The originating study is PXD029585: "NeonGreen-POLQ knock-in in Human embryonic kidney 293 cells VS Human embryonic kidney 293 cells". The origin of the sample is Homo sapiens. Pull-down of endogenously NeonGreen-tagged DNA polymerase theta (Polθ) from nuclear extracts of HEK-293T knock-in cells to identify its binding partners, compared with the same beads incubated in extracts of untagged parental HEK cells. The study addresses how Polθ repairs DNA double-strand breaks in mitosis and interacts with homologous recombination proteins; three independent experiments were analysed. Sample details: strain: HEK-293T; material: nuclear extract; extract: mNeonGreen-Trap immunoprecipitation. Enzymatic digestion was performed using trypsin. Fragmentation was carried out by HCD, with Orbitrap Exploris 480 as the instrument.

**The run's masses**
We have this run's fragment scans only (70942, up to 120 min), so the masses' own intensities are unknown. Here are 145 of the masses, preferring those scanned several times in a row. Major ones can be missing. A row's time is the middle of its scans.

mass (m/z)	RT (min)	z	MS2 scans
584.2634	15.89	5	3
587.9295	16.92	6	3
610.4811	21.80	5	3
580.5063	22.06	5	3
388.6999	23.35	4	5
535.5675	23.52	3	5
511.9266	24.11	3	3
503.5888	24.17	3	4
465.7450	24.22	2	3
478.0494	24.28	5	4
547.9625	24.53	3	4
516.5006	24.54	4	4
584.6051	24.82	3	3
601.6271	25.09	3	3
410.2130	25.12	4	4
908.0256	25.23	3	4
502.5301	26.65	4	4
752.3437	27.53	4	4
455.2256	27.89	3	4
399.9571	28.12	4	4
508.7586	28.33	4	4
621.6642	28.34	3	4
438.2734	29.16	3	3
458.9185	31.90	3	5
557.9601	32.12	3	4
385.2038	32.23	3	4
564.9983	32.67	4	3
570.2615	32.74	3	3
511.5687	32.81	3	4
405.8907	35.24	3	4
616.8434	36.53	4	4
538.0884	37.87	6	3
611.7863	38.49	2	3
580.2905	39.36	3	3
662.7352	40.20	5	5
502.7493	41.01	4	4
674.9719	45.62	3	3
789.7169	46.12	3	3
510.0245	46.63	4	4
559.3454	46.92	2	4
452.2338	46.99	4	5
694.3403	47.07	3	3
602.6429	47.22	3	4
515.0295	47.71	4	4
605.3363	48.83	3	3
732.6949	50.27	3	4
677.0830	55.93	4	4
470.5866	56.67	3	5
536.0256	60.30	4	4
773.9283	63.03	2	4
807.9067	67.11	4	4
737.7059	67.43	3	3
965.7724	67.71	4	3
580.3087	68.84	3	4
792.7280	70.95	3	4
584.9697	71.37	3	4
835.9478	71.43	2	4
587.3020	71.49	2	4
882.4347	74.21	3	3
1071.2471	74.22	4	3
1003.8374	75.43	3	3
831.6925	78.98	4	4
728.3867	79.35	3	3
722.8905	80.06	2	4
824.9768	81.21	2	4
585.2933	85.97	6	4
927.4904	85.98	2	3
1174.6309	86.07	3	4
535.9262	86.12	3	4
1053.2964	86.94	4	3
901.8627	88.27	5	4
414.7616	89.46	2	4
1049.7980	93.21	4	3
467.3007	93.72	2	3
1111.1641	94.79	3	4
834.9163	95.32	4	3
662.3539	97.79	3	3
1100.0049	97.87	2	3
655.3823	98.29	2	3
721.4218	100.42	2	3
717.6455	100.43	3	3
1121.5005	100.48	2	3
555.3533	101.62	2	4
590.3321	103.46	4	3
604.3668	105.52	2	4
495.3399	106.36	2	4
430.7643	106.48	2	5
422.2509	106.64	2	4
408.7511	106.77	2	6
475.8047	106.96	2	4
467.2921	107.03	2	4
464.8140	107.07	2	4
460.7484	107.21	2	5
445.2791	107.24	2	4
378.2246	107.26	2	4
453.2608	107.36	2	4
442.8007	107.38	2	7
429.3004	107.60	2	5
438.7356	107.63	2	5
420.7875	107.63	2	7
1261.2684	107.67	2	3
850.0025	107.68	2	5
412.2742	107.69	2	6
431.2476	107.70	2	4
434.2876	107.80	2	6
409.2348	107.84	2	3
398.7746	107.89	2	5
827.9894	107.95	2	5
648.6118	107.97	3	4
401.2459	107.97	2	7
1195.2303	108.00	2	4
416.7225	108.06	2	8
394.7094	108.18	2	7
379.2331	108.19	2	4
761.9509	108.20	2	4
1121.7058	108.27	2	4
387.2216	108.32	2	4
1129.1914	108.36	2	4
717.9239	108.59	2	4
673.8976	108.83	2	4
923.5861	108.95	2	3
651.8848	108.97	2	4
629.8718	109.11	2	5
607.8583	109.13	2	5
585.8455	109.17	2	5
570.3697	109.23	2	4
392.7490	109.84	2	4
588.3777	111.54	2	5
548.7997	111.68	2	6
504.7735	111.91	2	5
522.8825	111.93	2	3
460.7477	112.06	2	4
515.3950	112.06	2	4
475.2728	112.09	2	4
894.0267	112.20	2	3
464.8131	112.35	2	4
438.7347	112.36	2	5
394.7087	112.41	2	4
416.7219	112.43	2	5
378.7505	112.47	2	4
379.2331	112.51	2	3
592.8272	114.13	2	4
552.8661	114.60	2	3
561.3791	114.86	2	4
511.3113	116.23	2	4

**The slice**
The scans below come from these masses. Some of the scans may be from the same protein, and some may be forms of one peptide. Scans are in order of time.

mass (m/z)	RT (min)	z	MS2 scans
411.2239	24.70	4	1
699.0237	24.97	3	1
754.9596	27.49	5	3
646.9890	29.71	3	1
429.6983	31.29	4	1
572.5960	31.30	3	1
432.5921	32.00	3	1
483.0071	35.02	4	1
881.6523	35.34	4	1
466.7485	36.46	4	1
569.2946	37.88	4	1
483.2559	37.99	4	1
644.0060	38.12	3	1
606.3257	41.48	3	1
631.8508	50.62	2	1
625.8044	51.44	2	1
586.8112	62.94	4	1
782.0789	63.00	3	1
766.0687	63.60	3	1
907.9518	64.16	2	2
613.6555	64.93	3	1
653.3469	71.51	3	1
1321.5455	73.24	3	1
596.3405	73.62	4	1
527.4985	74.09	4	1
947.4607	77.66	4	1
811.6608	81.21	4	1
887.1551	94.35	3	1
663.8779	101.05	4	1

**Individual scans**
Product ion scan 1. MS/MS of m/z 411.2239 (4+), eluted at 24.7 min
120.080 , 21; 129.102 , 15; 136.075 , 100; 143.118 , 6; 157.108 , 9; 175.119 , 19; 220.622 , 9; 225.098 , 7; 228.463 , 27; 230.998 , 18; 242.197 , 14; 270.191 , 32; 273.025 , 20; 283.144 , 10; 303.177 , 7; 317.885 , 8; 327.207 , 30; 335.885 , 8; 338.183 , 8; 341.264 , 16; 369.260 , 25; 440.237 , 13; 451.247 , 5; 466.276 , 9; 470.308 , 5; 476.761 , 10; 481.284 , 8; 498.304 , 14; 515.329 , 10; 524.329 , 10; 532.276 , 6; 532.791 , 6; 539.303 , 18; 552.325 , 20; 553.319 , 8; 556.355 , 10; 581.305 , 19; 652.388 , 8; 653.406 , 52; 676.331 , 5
Annotated peaks: 175.12 [y1]; 556.36 [y5]; 653.41 [y6]; 327.21 [y6^2+]; 451.25 [y8^2+]; 270.19 [b2]; 369.26 [b3]; 498.30 [b4]; 157.11 [y1-H2O]; 481.28 [b4-NH3]; 676.33 [b12-NH3^2+]; 242.20 [a2]; 341.26 [a3]; 470.31 [a4]
Match: RIVEQDTM[+15.9949]PPKGVR, probability 99%
Protein: ATP-dependent RNA helicase DDX3X (DDX3X, O00571) (or a close relative)

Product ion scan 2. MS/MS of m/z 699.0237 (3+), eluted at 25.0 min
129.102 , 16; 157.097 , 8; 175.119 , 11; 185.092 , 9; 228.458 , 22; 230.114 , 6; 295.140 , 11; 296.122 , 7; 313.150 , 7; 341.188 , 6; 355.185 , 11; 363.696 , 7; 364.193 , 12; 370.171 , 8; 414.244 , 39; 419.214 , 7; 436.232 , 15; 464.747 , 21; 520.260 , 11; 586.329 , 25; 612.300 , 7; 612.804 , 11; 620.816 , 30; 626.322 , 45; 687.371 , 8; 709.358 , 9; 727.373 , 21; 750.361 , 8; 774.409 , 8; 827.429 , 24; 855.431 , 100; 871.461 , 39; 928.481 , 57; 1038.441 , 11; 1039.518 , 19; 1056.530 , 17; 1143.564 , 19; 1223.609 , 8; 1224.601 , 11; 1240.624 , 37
Annotated peaks: 175.12 [y1]; 586.33 [y5]; 687.37 [y6]; 774.41 [y7]; 871.46 [y8]; 436.23 [y8^2+]; 928.48 [y9]; 464.75 [y9^2+]; 1056.53 [y10]; 1143.56 [y11]; 1240.62 [y12]; 620.82 [y12^2+]; 414.24 [b4]; 626.32 [b6]; 727.37 [b7]; 364.19 [b7^2+]; 855.43 [b8]; 1039.52 [b10]; 520.26 [b10^2+]; 1224.60 [b12]; 612.80 [b12^2+]; 1223.61 [y12-NH3]; 612.30 [y12-NH3^2+]; 709.36 [b7-H2O]; 355.19 [b7-H2O^2+]; 419.21 [b8-H2O^2+]; 157.10 [internal PS-CO]; 185.09 [internal PS]; 230.11 [internal TQ]; 295.14 [internal QPS-H2O]; 313.15 [internal QPS]; 370.17 [internal PSQG]
Match: RGSLPDTQPSQGPSTPKGER, probability 99%
Protein: Kinesin-like protein KIF18B (KIF18B, Q86Y91)

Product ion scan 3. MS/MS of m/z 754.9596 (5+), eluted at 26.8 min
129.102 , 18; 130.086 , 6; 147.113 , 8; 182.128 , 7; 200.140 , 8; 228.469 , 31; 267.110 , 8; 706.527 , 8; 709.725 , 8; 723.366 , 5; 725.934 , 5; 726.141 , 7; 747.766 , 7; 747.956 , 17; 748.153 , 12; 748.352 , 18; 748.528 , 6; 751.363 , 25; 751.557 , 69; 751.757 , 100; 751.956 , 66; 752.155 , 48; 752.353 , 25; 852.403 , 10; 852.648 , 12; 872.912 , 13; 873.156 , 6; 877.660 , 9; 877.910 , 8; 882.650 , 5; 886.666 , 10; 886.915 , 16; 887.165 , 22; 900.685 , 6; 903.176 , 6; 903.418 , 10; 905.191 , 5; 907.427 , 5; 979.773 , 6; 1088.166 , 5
Annotated peaks: none
Match: unidentified

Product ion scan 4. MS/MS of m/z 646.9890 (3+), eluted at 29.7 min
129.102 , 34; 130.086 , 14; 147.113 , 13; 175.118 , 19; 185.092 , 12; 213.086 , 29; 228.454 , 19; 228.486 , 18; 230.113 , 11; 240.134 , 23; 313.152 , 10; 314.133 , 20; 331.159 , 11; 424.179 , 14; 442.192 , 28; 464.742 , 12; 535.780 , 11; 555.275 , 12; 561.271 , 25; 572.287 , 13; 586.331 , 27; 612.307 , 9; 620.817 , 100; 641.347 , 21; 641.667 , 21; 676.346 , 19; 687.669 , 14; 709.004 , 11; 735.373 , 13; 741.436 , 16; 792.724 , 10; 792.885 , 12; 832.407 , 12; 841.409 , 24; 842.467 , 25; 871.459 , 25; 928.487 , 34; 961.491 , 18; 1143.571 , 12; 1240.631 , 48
Relative to scan 2, this peptide measures about 156.10 Da lighter. The peaks in common include scan 2's y1, y5, y8, y9, y9^2+, y11, y12 and y12^2+.
Annotated peaks: 175.12 [y1]; 586.33 [y5]; 871.46 [y8]; 928.49 [y9]; 464.74 [y9^2+]; 1143.57 [y11]; 572.29 [y11^2+]; 1240.63 [y12]; 620.82 [y12^2+]; 735.37 [y14^2+]; 792.89 [y15^2+]; 841.41 [y16^2+]; 561.27 [y16^3+]; 612.31 [y12-NH3^2+]; 676.35 [y13-NH3^2+]; 832.41 [y16-H2O^2+]; 240.13 [b3-H2O]; 185.09 [internal PS]; 213.09 [internal PD]; 230.11 [internal TQ]; 313.15 [internal QPS]; 314.13 [internal PDT]; 442.19 [internal PDTQ]
Match: GSLPDTQPSQGPSTPKGER, probability 99%
Protein: Kinesin-like protein KIF18B (KIF18B, Q86Y91)

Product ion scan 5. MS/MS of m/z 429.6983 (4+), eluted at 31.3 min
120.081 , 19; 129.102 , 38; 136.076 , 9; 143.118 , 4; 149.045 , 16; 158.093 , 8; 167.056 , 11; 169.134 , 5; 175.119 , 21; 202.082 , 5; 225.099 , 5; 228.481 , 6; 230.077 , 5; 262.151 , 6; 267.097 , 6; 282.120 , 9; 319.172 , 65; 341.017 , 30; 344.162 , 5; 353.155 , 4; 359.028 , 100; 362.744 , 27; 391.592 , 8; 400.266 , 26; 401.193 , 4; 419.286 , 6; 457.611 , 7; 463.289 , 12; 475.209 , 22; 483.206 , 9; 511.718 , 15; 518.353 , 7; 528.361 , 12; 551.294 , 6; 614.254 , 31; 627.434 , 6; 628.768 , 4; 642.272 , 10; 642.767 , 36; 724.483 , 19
Annotated peaks: 175.12 [y1]; 262.15 [y2]; 319.17 [y3]; 475.21 [b8^2+]; 614.25 [b10^2+]; 642.77 [b11^2+]; 158.09 [y1-NH3]; 120.08 [imm(F)]; 136.08 [imm(Y)]
Match: FDDRGRSDYDGIGSR, probability 90%
Protein: ATP-dependent RNA helicase DDX3X (DDX3X, O00571)
Probably mixed in: NDVTNHVVLPVKPKR, 4+, precursor 429.75. Ions: 230.08 [b2]; 400.27 [y3]; 528.36 [y4]; 627.43 [y5]; 724.48 [y6]

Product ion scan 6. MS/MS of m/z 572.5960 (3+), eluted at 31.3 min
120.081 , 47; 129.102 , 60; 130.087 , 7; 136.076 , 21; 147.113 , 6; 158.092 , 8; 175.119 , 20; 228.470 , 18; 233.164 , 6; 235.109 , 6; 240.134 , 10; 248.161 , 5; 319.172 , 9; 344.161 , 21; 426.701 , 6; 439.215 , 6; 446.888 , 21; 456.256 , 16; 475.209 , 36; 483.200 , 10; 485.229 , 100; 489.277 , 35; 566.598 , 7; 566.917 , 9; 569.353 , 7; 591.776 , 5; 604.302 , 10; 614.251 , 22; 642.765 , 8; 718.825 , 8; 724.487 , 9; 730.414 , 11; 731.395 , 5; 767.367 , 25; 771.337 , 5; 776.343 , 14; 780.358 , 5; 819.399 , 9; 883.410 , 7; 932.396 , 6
Same neutral mass as scan 5, in a different charge state and at about the same time. The peaks in common include scan 5's b8^2+, b10^2+, b11^2+, y1 and y3.
Annotated peaks: 175.12 [y1]; 319.17 [y3]; 489.28 [y5]; 604.30 [y6]; 767.37 [y7]; 591.78 [y11^2+]; 446.89 [y12^3+]; 485.23 [y13^3+]; 475.21 [b8^2+]; 614.25 [b10^2+]; 642.77 [b11^2+]; 771.34 [b14^2+]; 158.09 [y1-NH3]; 776.34 [y14-NH3^2+]; 235.11 [a2]; 566.92 [precursor-NH3^3+]; 120.08 [imm(F)]; 136.08 [imm(Y)]
Match: FDDRGRSDYDGIGSR, probability 99%
Protein: ATP-dependent RNA helicase DDX3X (DDX3X, O00571)

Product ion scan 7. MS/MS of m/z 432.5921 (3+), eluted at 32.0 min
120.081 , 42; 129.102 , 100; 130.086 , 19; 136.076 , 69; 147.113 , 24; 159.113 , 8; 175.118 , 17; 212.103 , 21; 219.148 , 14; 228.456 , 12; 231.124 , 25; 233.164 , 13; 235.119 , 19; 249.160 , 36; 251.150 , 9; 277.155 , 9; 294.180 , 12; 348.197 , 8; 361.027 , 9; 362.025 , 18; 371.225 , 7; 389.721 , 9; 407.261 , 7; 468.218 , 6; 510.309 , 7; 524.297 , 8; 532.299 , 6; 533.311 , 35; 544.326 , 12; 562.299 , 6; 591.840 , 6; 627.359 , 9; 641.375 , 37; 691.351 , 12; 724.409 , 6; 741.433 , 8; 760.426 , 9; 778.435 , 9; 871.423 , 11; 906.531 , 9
Annotated peaks: 147.11 [y1]; 294.18 [y2]; 407.26 [y3]; 544.33 [y4]; 641.38 [y5]; 778.44 [y6]; 389.72 [y6^2+]; 906.53 [y7]; 510.31 [y8^2+]; 591.84 [y9^2+]; 277.16 [b2]; 129.10 [y1-H2O]; 130.09 [y1-NH3]; 249.16 [a2]; 235.12 [internal HP]; 251.15 [internal HL]; 120.08 [imm(F)]; 136.08 [imm(Y)]
Match: IYIKHPHLFK, probability 99%
Protein: Deoxynucleotidyltransferase terminal-interacting protein 1 (DNTTIP1, Q9H147)

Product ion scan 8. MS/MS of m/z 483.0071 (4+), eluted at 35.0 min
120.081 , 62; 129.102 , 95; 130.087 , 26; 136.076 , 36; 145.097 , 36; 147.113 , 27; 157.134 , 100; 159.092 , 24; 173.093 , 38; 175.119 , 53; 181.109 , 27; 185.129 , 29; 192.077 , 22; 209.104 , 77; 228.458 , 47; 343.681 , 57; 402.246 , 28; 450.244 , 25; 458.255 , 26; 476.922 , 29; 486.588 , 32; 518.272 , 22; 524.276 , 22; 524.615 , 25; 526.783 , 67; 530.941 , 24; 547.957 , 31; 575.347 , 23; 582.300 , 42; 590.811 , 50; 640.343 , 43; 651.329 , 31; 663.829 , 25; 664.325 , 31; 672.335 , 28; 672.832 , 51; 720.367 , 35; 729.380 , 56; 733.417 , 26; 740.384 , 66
Annotated peaks: 175.12 [y1]; 402.25 [y3]; 458.26 [y7^2+]; 526.78 [y8^2+]; 590.81 [y9^2+]; 640.34 [y10^2+]; 740.38 [y12^2+]; 209.10 [b2]; 450.24 [b4]; 518.27 [y8-NH3^2+]; 582.30 [y9-NH3^2+]; 181.11 [a2]
Match: AHLQAEVQHLREDNLR, probability 99%
Protein: Isoform 2 of Signal-induced proliferation-associated 1-like protein 1 (SIPA1L1, O43166-2) (or a close relative)

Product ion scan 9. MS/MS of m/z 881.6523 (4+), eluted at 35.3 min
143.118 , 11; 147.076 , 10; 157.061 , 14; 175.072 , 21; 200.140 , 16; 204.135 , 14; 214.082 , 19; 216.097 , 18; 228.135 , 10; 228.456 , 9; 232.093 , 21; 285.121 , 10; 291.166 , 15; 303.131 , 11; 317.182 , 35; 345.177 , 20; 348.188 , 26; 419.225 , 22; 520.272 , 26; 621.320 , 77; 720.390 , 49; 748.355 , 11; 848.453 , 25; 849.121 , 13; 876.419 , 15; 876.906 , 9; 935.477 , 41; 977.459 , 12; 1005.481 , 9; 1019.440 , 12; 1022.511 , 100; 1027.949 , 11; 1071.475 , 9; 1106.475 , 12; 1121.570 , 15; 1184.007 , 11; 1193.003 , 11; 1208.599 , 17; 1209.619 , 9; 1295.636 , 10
Annotated peaks: 204.14 [y2]; 291.17 [y3]; 348.19 [y4]; 419.23 [y5]; 520.27 [y6]; 621.32 [y7]; 720.39 [y8]; 848.45 [y9]; 935.48 [y10]; 1022.51 [y11]; 1121.57 [y12]; 1208.60 [y13]; 1295.64 [y14]; 175.07 [b2]; 232.09 [b3]; 345.18 [b4]; 1027.95 [b21^2+]; 1071.48 [b22^2+]; 1005.48 [y11-NH3]; 157.06 [b2-H2O]; 214.08 [b3-H2O]; 1019.44 [b11-NH3]; 1193.00 [b25-H2O^2+]; 147.08 [a2]; 317.18 [a4]; 200.14 [internal QV-CO]; 216.10 [internal SQ]; 228.14 [internal QV]; 285.12 [internal SSQ-H2O]; 303.13 [internal SSQ]
Match: SSGISSQNSSTSDGDRSVSSQSSSSVSSQVTTAGSGK, probability 99%
Protein: CDKN2A-interacting protein (CDKN2AIP, Q9NXV6)

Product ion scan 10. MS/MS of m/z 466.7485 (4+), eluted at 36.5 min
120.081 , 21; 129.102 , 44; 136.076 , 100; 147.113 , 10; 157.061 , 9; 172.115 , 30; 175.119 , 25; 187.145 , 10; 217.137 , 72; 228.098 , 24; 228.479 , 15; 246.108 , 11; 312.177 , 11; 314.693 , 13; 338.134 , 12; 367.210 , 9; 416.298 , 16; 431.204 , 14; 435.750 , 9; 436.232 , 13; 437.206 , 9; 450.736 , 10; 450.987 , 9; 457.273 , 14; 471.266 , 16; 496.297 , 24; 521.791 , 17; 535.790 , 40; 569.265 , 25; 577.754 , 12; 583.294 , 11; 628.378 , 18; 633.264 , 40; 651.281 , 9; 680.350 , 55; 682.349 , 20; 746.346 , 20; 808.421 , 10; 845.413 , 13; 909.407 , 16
Annotated peaks: 175.12 [y1]; 436.23 [y3]; 583.29 [y4]; 680.35 [y5]; 808.42 [y6]; 187.15 [a2]; 120.08 [imm(F)]
Match: LTNEDVKQKQPFFNR, probability 90%
Protein: CDKN2A-interacting protein (CDKN2AIP, Q9NXV6)

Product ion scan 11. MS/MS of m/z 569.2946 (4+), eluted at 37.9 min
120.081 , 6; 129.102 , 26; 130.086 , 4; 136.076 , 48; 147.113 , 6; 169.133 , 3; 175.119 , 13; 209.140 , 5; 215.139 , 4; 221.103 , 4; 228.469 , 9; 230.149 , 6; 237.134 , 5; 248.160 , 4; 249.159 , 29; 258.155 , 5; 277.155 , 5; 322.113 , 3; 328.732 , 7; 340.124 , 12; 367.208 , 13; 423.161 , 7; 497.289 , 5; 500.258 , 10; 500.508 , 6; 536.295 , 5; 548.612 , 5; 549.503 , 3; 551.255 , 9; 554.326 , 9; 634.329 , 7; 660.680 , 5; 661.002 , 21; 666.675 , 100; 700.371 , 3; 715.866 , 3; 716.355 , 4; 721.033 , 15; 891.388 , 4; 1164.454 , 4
Annotated peaks: 175.12 [y1]; 328.73 [y5^2+]; 554.33 [y9^2+]; 700.37 [y11^2+]; 634.33 [y15^3+]; 666.68 [y16^3+]; 500.26 [y16^4+]; 721.03 [y17^3+]; 277.16 [b2]; 249.16 [a2]; 136.08 [imm(Y)]; 500.51 [y16^4+ 13C]
Match: IYPSREEYEAHQDRVLIR, probability 90%
Protein: E3 ubiquitin-protein ligase RING1 (RING1, Q06587)

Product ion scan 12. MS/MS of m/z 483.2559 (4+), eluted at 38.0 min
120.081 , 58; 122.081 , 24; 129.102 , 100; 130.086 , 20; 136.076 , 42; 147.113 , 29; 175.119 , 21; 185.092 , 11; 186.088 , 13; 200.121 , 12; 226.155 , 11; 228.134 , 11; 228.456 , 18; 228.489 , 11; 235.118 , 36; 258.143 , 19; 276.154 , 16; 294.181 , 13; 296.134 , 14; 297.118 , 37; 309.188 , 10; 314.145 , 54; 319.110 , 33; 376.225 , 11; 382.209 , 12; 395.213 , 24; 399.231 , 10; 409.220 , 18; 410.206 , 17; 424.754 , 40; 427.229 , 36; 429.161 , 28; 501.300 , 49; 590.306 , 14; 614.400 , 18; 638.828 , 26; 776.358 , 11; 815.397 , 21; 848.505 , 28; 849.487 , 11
Annotated peaks: 147.11 [y1]; 276.15 [y2]; 501.30 [y4]; 376.23 [y6^2+]; 848.51 [y7]; 424.75 [y7^2+]; 590.31 [y10^2+]; 638.83 [y11^2+]; 186.09 [b2]; 314.15 [b3]; 427.23 [b4]; 129.10 [y1-H2O]; 130.09 [y1-NH3]; 258.14 [y2-H2O]; 296.13 [b3-H2O]; 297.12 [b3-NH3]; 409.22 [b4-H2O]; 410.21 [b4-NH3]; 399.23 [a4]; 185.09 [internal PS]; 226.16 [internal PK]; 228.13 [internal IN]; 235.12 [internal PH]; 429.16 [internal PSED]
Match: QGQIINPSEDPHLPKEK, probability 99%
Protein: 2-oxoisovalerate dehydrogenase subunit alpha, mitochondrial (BCKDHA, P12694)

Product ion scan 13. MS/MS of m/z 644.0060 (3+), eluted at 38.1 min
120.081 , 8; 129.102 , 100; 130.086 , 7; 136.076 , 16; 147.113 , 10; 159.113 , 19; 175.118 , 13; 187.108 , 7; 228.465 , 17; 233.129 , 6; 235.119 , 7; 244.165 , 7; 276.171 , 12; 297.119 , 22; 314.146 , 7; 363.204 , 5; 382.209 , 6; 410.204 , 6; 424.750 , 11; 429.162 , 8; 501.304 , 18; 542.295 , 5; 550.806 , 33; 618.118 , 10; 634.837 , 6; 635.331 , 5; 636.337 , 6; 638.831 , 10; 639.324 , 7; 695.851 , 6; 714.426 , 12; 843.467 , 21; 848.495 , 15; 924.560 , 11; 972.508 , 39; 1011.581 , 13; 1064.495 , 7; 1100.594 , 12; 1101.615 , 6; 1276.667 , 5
Same neutral mass as scan 12, at another charge and at about the same time. Recurring here: scan 12's b3, y1, y4, y7, y7^2+ and y11^2+.
Annotated peaks: 147.11 [y1]; 501.30 [y4]; 848.50 [y7]; 424.75 [y7^2+]; 638.83 [y11^2+]; 695.85 [y12^2+]; 314.15 [b3]; 129.10 [y1-H2O]; 130.09 [y1-NH3]; 297.12 [b3-NH3]; 410.20 [b4-NH3]; 1064.50 [b10-H2O]; 429.16 [internal PSED]
Match: QGQIINPSEDPHLPKEK, probability 90%
Protein: 2-oxoisovalerate dehydrogenase subunit alpha, mitochondrial (BCKDHA, P12694)

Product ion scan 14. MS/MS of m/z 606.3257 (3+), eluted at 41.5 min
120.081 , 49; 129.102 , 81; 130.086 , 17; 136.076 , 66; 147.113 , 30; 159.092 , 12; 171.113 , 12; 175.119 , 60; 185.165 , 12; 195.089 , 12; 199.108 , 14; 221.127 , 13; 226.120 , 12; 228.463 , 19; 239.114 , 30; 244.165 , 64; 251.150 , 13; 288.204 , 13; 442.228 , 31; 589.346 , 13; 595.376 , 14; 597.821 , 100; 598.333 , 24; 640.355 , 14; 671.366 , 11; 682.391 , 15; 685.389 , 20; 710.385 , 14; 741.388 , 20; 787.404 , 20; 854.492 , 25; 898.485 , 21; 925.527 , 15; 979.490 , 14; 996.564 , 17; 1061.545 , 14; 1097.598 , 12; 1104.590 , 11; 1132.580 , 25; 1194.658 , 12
Annotated peaks: 147.11 [y1]; 244.17 [y2]; 685.39 [y6]; 682.39 [b6]; 898.49 [b8]; 1061.55 [b9]; 1132.58 [b10]; 787.40 [b14^2+]; 129.10 [y1-H2O]; 130.09 [y1-NH3]; 1104.59 [a10]; 442.23 [internal PTKD]; 136.08 [imm(Y)]
Match: VSRPLELCYAPTKDPK, probability 90%
Protein: E3 ubiquitin-protein ligase RING1 (RING1, Q06587)

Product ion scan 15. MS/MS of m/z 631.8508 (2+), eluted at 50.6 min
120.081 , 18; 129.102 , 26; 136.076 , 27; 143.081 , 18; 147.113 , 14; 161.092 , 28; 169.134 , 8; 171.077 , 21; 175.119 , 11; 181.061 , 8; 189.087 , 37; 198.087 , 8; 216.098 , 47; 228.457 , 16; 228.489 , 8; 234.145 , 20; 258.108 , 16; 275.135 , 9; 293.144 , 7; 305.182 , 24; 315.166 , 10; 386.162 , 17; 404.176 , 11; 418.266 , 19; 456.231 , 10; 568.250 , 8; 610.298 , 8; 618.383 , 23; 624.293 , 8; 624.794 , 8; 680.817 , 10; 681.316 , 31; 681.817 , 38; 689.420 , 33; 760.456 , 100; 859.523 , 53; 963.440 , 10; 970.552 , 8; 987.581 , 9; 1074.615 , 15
Annotated peaks: 147.11 [y1]; 234.15 [y2]; 305.18 [y3]; 418.27 [y4]; 618.38 [y6]; 689.42 [y7]; 760.46 [y8]; 859.52 [y9]; 987.58 [y10]; 1074.62 [y11]; 189.09 [b2]; 404.18 [b4]; 129.10 [y1-H2O]; 970.55 [y10-NH3]; 171.08 [b2-H2O]; 258.11 [b3-H2O]; 386.16 [b4-H2O]; 161.09 [a2]; 143.08 [internal AA]; 198.09 [internal SQ-H2O]; 216.10 [internal SQ]; 315.17 [internal SQV]
Match: STSQVAASLLASK, probability 99%
Protein: CDKN2A-interacting protein (CDKN2AIP, Q9NXV6)

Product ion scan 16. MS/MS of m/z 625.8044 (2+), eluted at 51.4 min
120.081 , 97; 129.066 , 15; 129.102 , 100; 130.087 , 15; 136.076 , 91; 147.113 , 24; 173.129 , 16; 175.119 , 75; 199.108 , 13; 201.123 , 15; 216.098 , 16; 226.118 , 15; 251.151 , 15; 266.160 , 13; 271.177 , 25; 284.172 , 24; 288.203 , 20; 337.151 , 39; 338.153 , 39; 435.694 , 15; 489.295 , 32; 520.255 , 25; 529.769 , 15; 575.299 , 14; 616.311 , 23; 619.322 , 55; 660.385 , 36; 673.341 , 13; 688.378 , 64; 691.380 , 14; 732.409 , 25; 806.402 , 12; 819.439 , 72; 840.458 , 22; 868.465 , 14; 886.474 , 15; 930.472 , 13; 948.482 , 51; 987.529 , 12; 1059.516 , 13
Annotated peaks: 175.12 [y1]; 288.20 [y2]; 520.26 [y4]; 619.32 [y5]; 732.41 [y6]; 819.44 [y7]; 948.48 [y8]; 271.18 [y2-NH3]; 930.47 [y8-H2O]; 1059.52 [y9-NH3]; 529.77 [y9-H2O^2+]
Match: SSQESIVCELR, probability 99%
Protein: CDKN2A-interacting protein (CDKN2AIP, Q9NXV6)

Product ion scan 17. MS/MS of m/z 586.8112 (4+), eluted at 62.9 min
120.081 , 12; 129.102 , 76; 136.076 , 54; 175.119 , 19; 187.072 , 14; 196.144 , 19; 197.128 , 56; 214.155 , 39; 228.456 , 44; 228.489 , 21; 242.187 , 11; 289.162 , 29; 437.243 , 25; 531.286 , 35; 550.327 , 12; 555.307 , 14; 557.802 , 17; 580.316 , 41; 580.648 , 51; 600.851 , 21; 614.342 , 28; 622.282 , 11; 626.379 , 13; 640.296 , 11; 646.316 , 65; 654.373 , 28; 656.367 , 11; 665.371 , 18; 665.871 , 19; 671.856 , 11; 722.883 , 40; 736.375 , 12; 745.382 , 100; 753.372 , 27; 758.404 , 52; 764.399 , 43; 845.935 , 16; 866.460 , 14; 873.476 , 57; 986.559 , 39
Annotated peaks: 175.12 [y1]; 557.80 [y9^2+]; 614.34 [y10^2+]; 671.86 [y11^2+]; 764.40 [y14^2+]; 845.94 [y15^2+]; 555.31 [b5]; 654.37 [b6]; 120.08 [b2-NH3^2+]; 626.38 [a6]; 136.08 [imm(Y)]
Match: VRPCVVYGGADIGQQIRDLER, probability 90%
Protein: ATP-dependent RNA helicase DDX3X (DDX3X, O00571) (or a close relative)
Probably mixed in: QLADETLLKVDLENR, 3+, precursor 586.32. Ions: 289.16 [y2]; 531.29 [y4]; 646.32 [y5]; 745.38 [y6]; 873.48 [y7]; 986.56 [y8]

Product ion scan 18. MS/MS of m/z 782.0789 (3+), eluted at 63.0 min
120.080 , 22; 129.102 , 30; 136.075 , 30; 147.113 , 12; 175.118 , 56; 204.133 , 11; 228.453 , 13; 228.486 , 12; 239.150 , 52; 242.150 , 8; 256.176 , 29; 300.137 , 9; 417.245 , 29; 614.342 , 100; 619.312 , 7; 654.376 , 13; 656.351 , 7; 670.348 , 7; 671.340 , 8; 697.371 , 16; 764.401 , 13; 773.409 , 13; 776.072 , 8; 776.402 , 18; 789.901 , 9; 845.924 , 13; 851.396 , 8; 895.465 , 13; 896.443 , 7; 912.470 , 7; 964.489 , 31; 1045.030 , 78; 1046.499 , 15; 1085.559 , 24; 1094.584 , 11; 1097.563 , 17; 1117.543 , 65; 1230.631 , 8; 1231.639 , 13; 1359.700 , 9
Same neutral mass as scan 17, in a different charge state and at about the same time. Recurring here: that scan's b6, y1, y10^2+, y14^2+ and y15^2+.
Annotated peaks: 175.12 [y1]; 417.25 [y3]; 614.34 [y10^2+]; 764.40 [y14^2+]; 845.92 [y15^2+]; 895.47 [y16^2+]; 1045.03 [y19^2+]; 256.18 [b2]; 654.38 [b6]; 1117.54 [b11]; 1230.63 [b12]; 964.49 [b18^2+]; 1085.56 [b20^2+]; 671.34 [y5-NH3]; 1097.56 [y9-NH3]; 239.15 [b2-NH3]; 120.08 [b2-NH3^2+]; 776.07 [precursor-H2O^3+]; 776.40 [precursor-NH3^3+]; 242.15 [internal QI]; 300.14 [internal PCV]; 136.08 [imm(Y)]
Match: VRPCVVYGGADIGQQIRDLER, probability 90%
Protein: ATP-dependent RNA helicase DDX3X (DDX3X, O00571) (or a close relative)

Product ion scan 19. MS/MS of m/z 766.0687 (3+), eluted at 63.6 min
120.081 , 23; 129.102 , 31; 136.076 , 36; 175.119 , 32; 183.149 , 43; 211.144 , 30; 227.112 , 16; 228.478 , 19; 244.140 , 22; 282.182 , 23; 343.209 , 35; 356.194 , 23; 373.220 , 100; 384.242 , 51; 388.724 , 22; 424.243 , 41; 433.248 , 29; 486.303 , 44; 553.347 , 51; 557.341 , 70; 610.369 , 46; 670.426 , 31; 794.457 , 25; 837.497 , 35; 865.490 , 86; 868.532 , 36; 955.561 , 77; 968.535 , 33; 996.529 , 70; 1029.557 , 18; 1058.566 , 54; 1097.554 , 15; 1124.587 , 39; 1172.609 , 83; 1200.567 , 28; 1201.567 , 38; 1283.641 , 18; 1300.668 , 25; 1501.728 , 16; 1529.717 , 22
Annotated peaks: 175.12 [y1]; 373.22 [y3]; 486.30 [y4]; 557.34 [y5]; 670.43 [y6]; 384.24 [y7^2+]; 868.53 [y8]; 955.56 [y9]; 1058.57 [y10]; 1172.61 [y11]; 1300.67 [y12]; 244.14 [b2]; 343.21 [b3]; 553.35 [b5]; 610.37 [b6]; 794.46 [b8]; 865.49 [b9]; 433.25 [b9^2+]; 996.53 [b10]; 1124.59 [b11]; 1529.72 [b15]; 356.19 [y3-NH3]; 1283.64 [y12-NH3]; 227.11 [b2-NH3]; 388.72 [b8-H2O^2+]; 424.24 [b9-H2O^2+]; 837.50 [a9]; 968.54 [a10]; 1501.73 [a15]; 183.15 [internal PL-CO]; 211.14 [internal PL]; 282.18 [internal PLA]
Match: SRVPLGPSAMQNCSTPLALPTR, probability 99%
Protein: Kinesin-like protein KIF18B (KIF18B, Q86Y91)

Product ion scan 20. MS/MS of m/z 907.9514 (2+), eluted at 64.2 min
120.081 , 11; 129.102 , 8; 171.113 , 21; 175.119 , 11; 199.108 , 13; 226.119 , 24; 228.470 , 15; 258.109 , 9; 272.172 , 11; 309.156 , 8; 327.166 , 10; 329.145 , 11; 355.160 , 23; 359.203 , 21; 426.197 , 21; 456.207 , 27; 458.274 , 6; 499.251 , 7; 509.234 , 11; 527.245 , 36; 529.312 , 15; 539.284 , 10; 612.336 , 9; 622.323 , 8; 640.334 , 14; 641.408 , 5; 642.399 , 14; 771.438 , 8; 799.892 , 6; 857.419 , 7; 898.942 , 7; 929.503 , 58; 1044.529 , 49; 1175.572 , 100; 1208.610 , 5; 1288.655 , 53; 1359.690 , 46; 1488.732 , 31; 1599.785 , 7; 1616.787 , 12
Annotated peaks: 175.12 [y1]; 272.17 [y2]; 359.20 [y3]; 458.27 [y4]; 529.31 [y5]; 642.40 [y6]; 771.44 [y7]; 929.50 [y9]; 1044.53 [y10]; 1175.57 [y11]; 1288.66 [y12]; 1359.69 [y13]; 1488.73 [y14]; 1616.79 [y15]; 857.42 [y16^2+]; 199.11 [b2]; 327.17 [b3]; 456.21 [b4]; 527.25 [b5]; 640.33 [b6]; 1599.79 [y15-NH3]; 799.89 [y15-H2O^2+]; 309.16 [b3-H2O]; 509.23 [b5-H2O]; 622.32 [b6-H2O]; 171.11 [a2]; 499.25 [a5]; 612.34 [a6]; 898.94 [precursor-H2O^2+]; 226.12 [internal PQ]; 258.11 [internal QE]; 329.15 [internal QEA]; 355.16 [internal PQE]; 426.20 [internal PQEA]; 539.28 [internal PQEAI]
Match: TPQEAIMDGTEIAVSPR, probability 99%
Protein: E3 ubiquitin-protein ligase RING1 (RING1, Q06587)

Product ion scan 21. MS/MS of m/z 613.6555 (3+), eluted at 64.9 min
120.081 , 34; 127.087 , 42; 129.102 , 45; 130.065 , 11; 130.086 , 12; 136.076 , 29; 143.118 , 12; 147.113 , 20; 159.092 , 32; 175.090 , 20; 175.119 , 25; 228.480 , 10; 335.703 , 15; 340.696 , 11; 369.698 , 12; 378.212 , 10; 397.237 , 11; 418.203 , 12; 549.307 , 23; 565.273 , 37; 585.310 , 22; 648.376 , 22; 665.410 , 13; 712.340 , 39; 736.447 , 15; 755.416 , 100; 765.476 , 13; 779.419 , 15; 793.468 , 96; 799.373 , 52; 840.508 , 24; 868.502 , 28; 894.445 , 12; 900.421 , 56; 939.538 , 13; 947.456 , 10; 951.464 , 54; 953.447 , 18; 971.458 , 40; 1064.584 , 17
Annotated peaks: 175.12 [y1]; 418.20 [y3]; 565.27 [y4]; 712.34 [y5]; 799.37 [y6]; 900.42 [y7]; 971.46 [y8]; 585.31 [b6]; 755.42 [b8]; 378.21 [b8^2+]; 868.50 [b9]; 939.54 [b10]; 953.45 [y8-H2O]; 340.70 [b7-H2O^2+]; 369.70 [b8-NH3^2+]; 840.51 [a9]; 120.08 [imm(F)]
Match: TGRVGNLGLATSFFNER, probability 99%
Protein: ATP-dependent RNA helicase DDX3X (DDX3X, O00571)

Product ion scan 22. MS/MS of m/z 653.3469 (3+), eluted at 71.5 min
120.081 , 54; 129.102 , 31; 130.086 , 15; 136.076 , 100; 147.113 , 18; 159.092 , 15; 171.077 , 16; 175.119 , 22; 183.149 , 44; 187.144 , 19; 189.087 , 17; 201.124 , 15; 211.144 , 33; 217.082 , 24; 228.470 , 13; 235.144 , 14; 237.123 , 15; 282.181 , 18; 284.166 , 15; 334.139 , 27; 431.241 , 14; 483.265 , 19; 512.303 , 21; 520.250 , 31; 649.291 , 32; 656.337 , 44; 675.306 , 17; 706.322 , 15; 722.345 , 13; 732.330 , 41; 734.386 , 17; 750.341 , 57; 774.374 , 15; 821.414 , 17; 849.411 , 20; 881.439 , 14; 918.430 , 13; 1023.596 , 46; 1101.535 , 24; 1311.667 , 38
Annotated peaks: 175.12 [y1]; 483.27 [y4]; 1023.60 [y9]; 512.30 [y9^2+]; 217.08 [b2]; 189.09 [a2]; 120.08 [imm(F)]
Match: TDTLEDLFPTTKIPNPR, probability 90%
Protein: X-ray repair cross-complementing protein 5 (XRCC5, P13010)
Probably mixed in: RTFDETVSTYVPLAQQVEDFHK, 4+, precursor 653.32. Ions: 147.11 [y1]; 431.24 [y3]; 520.25 [b4]; 649.29 [b5]; 675.31 [y5]; 750.34 [b6]; 774.37 [y6]; 849.41 [b7]; 1101.54 [y9]; 1311.67 [y11]

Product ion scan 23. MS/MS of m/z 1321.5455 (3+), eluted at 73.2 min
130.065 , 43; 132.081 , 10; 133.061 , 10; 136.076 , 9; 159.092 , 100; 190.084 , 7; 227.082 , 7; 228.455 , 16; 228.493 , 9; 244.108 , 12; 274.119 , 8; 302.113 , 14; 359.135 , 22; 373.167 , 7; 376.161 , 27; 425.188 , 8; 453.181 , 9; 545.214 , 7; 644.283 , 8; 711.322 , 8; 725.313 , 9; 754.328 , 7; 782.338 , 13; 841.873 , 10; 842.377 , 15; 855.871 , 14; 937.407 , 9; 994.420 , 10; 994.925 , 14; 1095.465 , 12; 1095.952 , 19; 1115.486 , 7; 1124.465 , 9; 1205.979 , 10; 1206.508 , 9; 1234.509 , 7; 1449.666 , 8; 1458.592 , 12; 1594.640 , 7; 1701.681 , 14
Annotated peaks: 133.06 [y1]; 190.08 [y2]; 376.16 [y3]; 453.18 [b6]; 1115.49 [b13]; 725.31 [b17^2+]; 782.34 [b19^2+]; 855.87 [b20^2+]; 937.41 [b21^2+]; 994.42 [b22^2+]; 1095.47 [b24^2+]; 359.14 [y3-NH3]; 545.21 [y4-NH3]; 425.19 [a6]; 244.11 [internal WG]; 274.12 [internal DW-CO]; 302.11 [internal DW]; 373.17 [internal WW]; 136.08 [imm(Y)]; 159.09 [imm(W)]; 994.93 [b22^2+ 13C]
Match: SGGGGHGSSR[+14.0157]GFGGGGYGGFYNSDGYGGNYNSQGVDWWGN, probability 35%
Protein: ATP-dependent RNA helicase DDX3X (DDX3X, O00571), if the peptide is right

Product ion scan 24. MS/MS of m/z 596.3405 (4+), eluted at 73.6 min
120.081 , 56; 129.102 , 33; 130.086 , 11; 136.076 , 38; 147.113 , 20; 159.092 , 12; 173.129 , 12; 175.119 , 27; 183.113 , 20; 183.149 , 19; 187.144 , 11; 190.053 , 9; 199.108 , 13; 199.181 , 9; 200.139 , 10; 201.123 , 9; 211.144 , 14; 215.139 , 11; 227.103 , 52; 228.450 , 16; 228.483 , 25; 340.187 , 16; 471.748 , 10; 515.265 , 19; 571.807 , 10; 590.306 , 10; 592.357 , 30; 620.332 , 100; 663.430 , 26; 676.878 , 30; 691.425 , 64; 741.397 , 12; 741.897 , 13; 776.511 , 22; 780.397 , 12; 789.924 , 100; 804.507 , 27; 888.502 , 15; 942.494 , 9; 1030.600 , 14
Annotated peaks: 175.12 [y1]; 942.49 [y8]; 471.75 [y8^2+]; 515.27 [y9^2+]; 571.81 [y10^2+]; 620.33 [y11^2+]; 676.88 [y12^2+]; 741.40 [y13^2+]; 789.92 [y14^2+]; 592.36 [b6]; 691.43 [b7]; 804.51 [b8]; 1030.60 [b10]; 663.43 [a7]; 776.51 [a8]; 173.13 [internal LS-CO]; 183.11 [internal LS-H2O]; 183.15 [internal PL-CO]; 199.11 [internal PE-CO]; 201.12 [internal LS]; 211.14 [internal PL]; 227.10 [internal PE]; 340.19 [internal LPE]; 741.90 [y13^2+ 13C]
Match: RPAGPLVLPELPLSPLCPSNRR, probability 90%
Protein: Kinesin-like protein KIF18B (KIF18B, Q86Y91)

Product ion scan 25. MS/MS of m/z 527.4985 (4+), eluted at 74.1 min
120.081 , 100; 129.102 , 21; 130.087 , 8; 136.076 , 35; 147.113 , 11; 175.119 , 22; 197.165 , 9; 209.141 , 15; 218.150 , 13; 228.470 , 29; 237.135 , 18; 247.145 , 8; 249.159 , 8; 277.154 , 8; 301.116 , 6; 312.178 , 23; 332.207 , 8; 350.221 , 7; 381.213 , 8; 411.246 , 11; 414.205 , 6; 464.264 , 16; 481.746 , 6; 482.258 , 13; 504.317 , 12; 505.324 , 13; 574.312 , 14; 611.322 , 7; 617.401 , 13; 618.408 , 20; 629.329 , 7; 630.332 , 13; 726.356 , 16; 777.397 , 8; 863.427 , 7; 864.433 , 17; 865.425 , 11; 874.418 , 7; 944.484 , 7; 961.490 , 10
Annotated peaks: 175.12 [y1]; 312.18 [y2]; 411.25 [y3]; 574.31 [y4]; 237.14 [b2]; 350.22 [b3]; 464.26 [b4]; 611.32 [b5]; 726.36 [b6]; 332.21 [b3-H2O]; 209.14 [a2]; 120.08 [imm(F)]; 136.08 [imm(Y)]
Match: HVINFDLPSDIEEYVHR with an aluminium ion in place of three protons (+23.958 Da) (unlocalised), probability 90%
Protein: ATP-dependent RNA helicase DDX3X (DDX3X, O00571) (or a close relative)

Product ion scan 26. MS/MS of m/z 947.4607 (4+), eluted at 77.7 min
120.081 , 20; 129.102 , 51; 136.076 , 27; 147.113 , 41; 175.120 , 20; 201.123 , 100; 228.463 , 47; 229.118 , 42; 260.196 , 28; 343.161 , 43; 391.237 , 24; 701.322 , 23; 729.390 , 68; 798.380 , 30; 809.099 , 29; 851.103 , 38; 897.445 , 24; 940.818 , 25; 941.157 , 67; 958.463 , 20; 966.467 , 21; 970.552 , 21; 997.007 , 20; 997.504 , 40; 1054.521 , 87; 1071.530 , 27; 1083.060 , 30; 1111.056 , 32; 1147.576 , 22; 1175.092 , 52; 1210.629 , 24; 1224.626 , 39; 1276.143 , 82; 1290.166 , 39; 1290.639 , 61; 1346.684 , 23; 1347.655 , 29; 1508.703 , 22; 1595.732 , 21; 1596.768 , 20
Annotated peaks: 175.12 [y1]; 729.39 [y6]; 970.55 [y8]; 1071.53 [y18^2+]; 1276.14 [y22^2+]; 851.10 [y22^3+]; 229.12 [b2]; 343.16 [b3]; 897.45 [y15-NH3^2+]; 201.12 [a2]; 120.08 [imm(F)]
Match: DLNATFDLSEEPPSKPSFHECIGWDKIPQELSR via the M+1 peak, probability 60%
Protein: Kinesin-like protein KIF18B (KIF18B, Q86Y91), if the peptide is right

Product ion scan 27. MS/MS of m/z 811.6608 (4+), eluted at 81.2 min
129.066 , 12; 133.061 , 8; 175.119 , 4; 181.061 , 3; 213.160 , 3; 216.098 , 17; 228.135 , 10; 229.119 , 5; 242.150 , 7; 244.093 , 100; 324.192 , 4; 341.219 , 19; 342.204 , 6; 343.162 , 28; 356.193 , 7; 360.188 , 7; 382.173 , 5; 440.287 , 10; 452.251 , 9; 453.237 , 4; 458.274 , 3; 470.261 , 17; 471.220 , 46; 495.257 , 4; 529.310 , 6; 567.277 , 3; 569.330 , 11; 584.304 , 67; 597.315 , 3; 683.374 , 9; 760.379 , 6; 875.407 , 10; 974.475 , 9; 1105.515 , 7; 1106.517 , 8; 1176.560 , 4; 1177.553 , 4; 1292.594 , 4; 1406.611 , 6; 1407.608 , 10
Annotated peaks: 175.12 [y1]; 458.27 [y4]; 529.31 [y5]; 1177.55 [b20-NH3^2+]; 1292.59 [b22-NH3^2+]
Match: TWELSLYELHRTPQEAIMDGTEIAVSPR via the M+1 peak, probability 30%
Protein: E3 ubiquitin-protein ligase RING1 (RING1, Q06587), if the peptide is right

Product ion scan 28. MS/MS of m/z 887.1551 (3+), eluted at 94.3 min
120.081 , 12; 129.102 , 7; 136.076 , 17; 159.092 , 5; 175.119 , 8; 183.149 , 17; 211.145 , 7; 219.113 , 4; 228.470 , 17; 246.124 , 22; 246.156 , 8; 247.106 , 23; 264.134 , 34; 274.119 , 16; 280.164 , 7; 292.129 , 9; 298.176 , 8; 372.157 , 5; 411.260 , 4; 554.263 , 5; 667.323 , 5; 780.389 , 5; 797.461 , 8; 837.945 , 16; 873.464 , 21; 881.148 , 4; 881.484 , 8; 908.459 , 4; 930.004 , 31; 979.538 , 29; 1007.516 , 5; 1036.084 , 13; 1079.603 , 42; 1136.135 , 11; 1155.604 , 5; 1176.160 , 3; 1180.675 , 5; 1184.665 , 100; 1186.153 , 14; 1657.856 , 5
Annotated peaks: 175.12 [y1]; 246.16 [y2]; 780.39 [y6]; 1007.52 [y8]; 837.95 [y14^2+]; 873.46 [y15^2+]; 930.00 [y16^2+]; 979.54 [y17^2+]; 1036.08 [y18^2+]; 1079.60 [y19^2+]; 1136.14 [y20^2+]; 1184.67 [y21^2+]; 292.13 [b2]; 1657.86 [y14-NH3]; 1176.16 [y21-NH3^2+]; 274.12 [b2-H2O]; 372.16 [b3-NH3]; 264.13 [a2]; 881.15 [precursor-H2O^3+]; 881.48 [precursor-NH3^3+]; 183.15 [internal PI-CO]; 211.15 [internal PI]; 280.16 [internal PIS-H2O]; 298.18 [internal PIS]; 411.26 [internal PISL]; 136.08 [imm(Y)]
Match: QYPISLVLAPTRELAVQIYEEAR, probability 99%
Protein: ATP-dependent RNA helicase DDX3X (DDX3X, O00571) (or a close relative)

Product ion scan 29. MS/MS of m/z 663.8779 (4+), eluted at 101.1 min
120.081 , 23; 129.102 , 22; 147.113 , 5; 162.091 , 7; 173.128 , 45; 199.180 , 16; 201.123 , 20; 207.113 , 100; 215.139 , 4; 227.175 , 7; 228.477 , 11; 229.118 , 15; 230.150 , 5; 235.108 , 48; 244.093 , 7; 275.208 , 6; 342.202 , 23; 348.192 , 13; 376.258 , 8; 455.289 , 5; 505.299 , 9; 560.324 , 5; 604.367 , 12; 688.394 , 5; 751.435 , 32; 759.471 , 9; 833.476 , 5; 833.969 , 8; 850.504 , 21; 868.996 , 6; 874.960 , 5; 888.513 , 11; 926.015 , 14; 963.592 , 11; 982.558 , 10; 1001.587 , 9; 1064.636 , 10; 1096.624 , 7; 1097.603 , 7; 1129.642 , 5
Annotated peaks: 147.11 [y1]; 275.21 [y2]; 376.26 [y3]; 505.30 [y4]; 604.37 [y5]; 751.44 [y6]; 850.50 [y7]; 963.59 [y8]; 1064.64 [y9]; 833.48 [y15^2+]; 869.00 [y16^2+]; 926.02 [y17^2+]; 982.56 [y18^2+]; 1096.62 [y20^2+]; 235.11 [b2]; 348.19 [b3]; 129.10 [y1-H2O]; 207.11 [a2]; 173.13 [internal SL-CO]; 199.18 [internal LL-CO]; 201.12 [internal SL]; 215.14 [internal LT]; 227.18 [internal LL]; 229.12 [internal LD]; 230.15 [internal TK]; 342.20 [internal LLD]; 455.29 [internal LLDL]; 120.08 [imm(F)]
Match: SFLLDLLNATGKDSLTLVFVETKK, probability 99%
Protein: ATP-dependent RNA helicase DDX3X (DDX3X, O00571)

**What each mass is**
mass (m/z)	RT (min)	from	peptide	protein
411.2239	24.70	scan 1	RIVEQDTM[+15.9949]PPKGVR	DDX3X (or a close relative)
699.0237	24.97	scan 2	RGSLPDTQPSQGPSTPKGER	KIF18B
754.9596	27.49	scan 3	unassigned	-
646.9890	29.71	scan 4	GSLPDTQPSQGPSTPKGER	KIF18B
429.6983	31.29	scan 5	FDDRGRSDYDGIGSR	DDX3X
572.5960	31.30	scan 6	FDDRGRSDYDGIGSR	DDX3X
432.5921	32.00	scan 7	IYIKHPHLFK	DNTTIP1
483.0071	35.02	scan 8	AHLQAEVQHLREDNLR	SIPA1L1 (or a close relative)
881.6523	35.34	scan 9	SSGISSQNSSTSDGDRSVSSQSSSSVSSQVTTAGSGK	CDKN2AIP
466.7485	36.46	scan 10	LTNEDVKQKQPFFNR	CDKN2AIP
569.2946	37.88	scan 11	IYPSREEYEAHQDRVLIR	RING1
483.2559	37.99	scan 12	QGQIINPSEDPHLPKEK	BCKDHA
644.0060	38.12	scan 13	QGQIINPSEDPHLPKEK	BCKDHA
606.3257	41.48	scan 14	VSRPLELCYAPTKDPK	RING1
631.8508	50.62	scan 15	STSQVAASLLASK	CDKN2AIP
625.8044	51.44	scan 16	SSQESIVCELR	CDKN2AIP
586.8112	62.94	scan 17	VRPCVVYGGADIGQQIRDLER	DDX3X (or a close relative)
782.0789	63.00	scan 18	VRPCVVYGGADIGQQIRDLER	DDX3X (or a close relative)
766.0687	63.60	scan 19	SRVPLGPSAMQNCSTPLALPTR	KIF18B
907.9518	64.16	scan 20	TPQEAIMDGTEIAVSPR	RING1
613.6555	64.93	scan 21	TGRVGNLGLATSFFNER	DDX3X
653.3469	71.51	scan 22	TDTLEDLFPTTKIPNPR	XRCC5
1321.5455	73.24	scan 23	SGGGGHGSSR[+14.0157]GFGGGGYGGFYNSDGYGGNYNSQGVDWWGN (only a guess)	DDX3X, if the peptide is right
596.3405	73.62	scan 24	RPAGPLVLPELPLSPLCPSNRR	KIF18B
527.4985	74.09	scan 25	HVINFDLPSDIEEYVHR with an aluminium ion in place of three protons (+23.958 Da); the site is not settled	DDX3X (or a close relative)
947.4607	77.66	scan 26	DLNATFDLSEEPPSKPSFHECIGWDKIPQELSR via the M+1 peak (uncertain)	KIF18B, if the peptide is right
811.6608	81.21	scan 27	TWELSLYELHRTPQEAIMDGTEIAVSPR via the M+1 peak (only a guess)	RING1, if the peptide is right
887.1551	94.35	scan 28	QYPISLVLAPTRELAVQIYEEAR	DDX3X (or a close relative)
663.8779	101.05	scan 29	SFLLDLLNATGKDSLTLVFVETKK	DDX3X

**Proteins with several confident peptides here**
- Scans 1, 5, 6, 17, 18, 21, 25, 28 and 29: 7 peptides of ATP-dependent RNA helicase DDX3X (DDX3X, O00571). These scans cover residues 96-110, 265-287, 295-315, 363-376, 429-452, 512-528 and 532-548 of its 662 residues. 4 of the peptides could also come from a close relative. Scan 23 may belong here too.
- Scans 2, 4, 19 and 24: 4 peptides of Kinesin-like protein KIF18B (KIF18B, Q86Y91). These scans cover residues 660-679, 697-718 and 809-830 of its 852 residues. Scan 26 may belong here too.
- Scans 9, 10, 15 and 16: 4 peptides of CDKN2A-interacting protein (CDKN2AIP, Q9NXV6). These scans cover residues 193-229, 362-374, 428-442 and 496-506 of its 580 residues.
- Scans 11, 14 and 20: 3 peptides of E3 ubiquitin-protein ligase RING1 (RING1, Q06587). These scans cover residues 24-40, 110-127 and 391-406 of its 406 residues. Scan 27 may belong here too.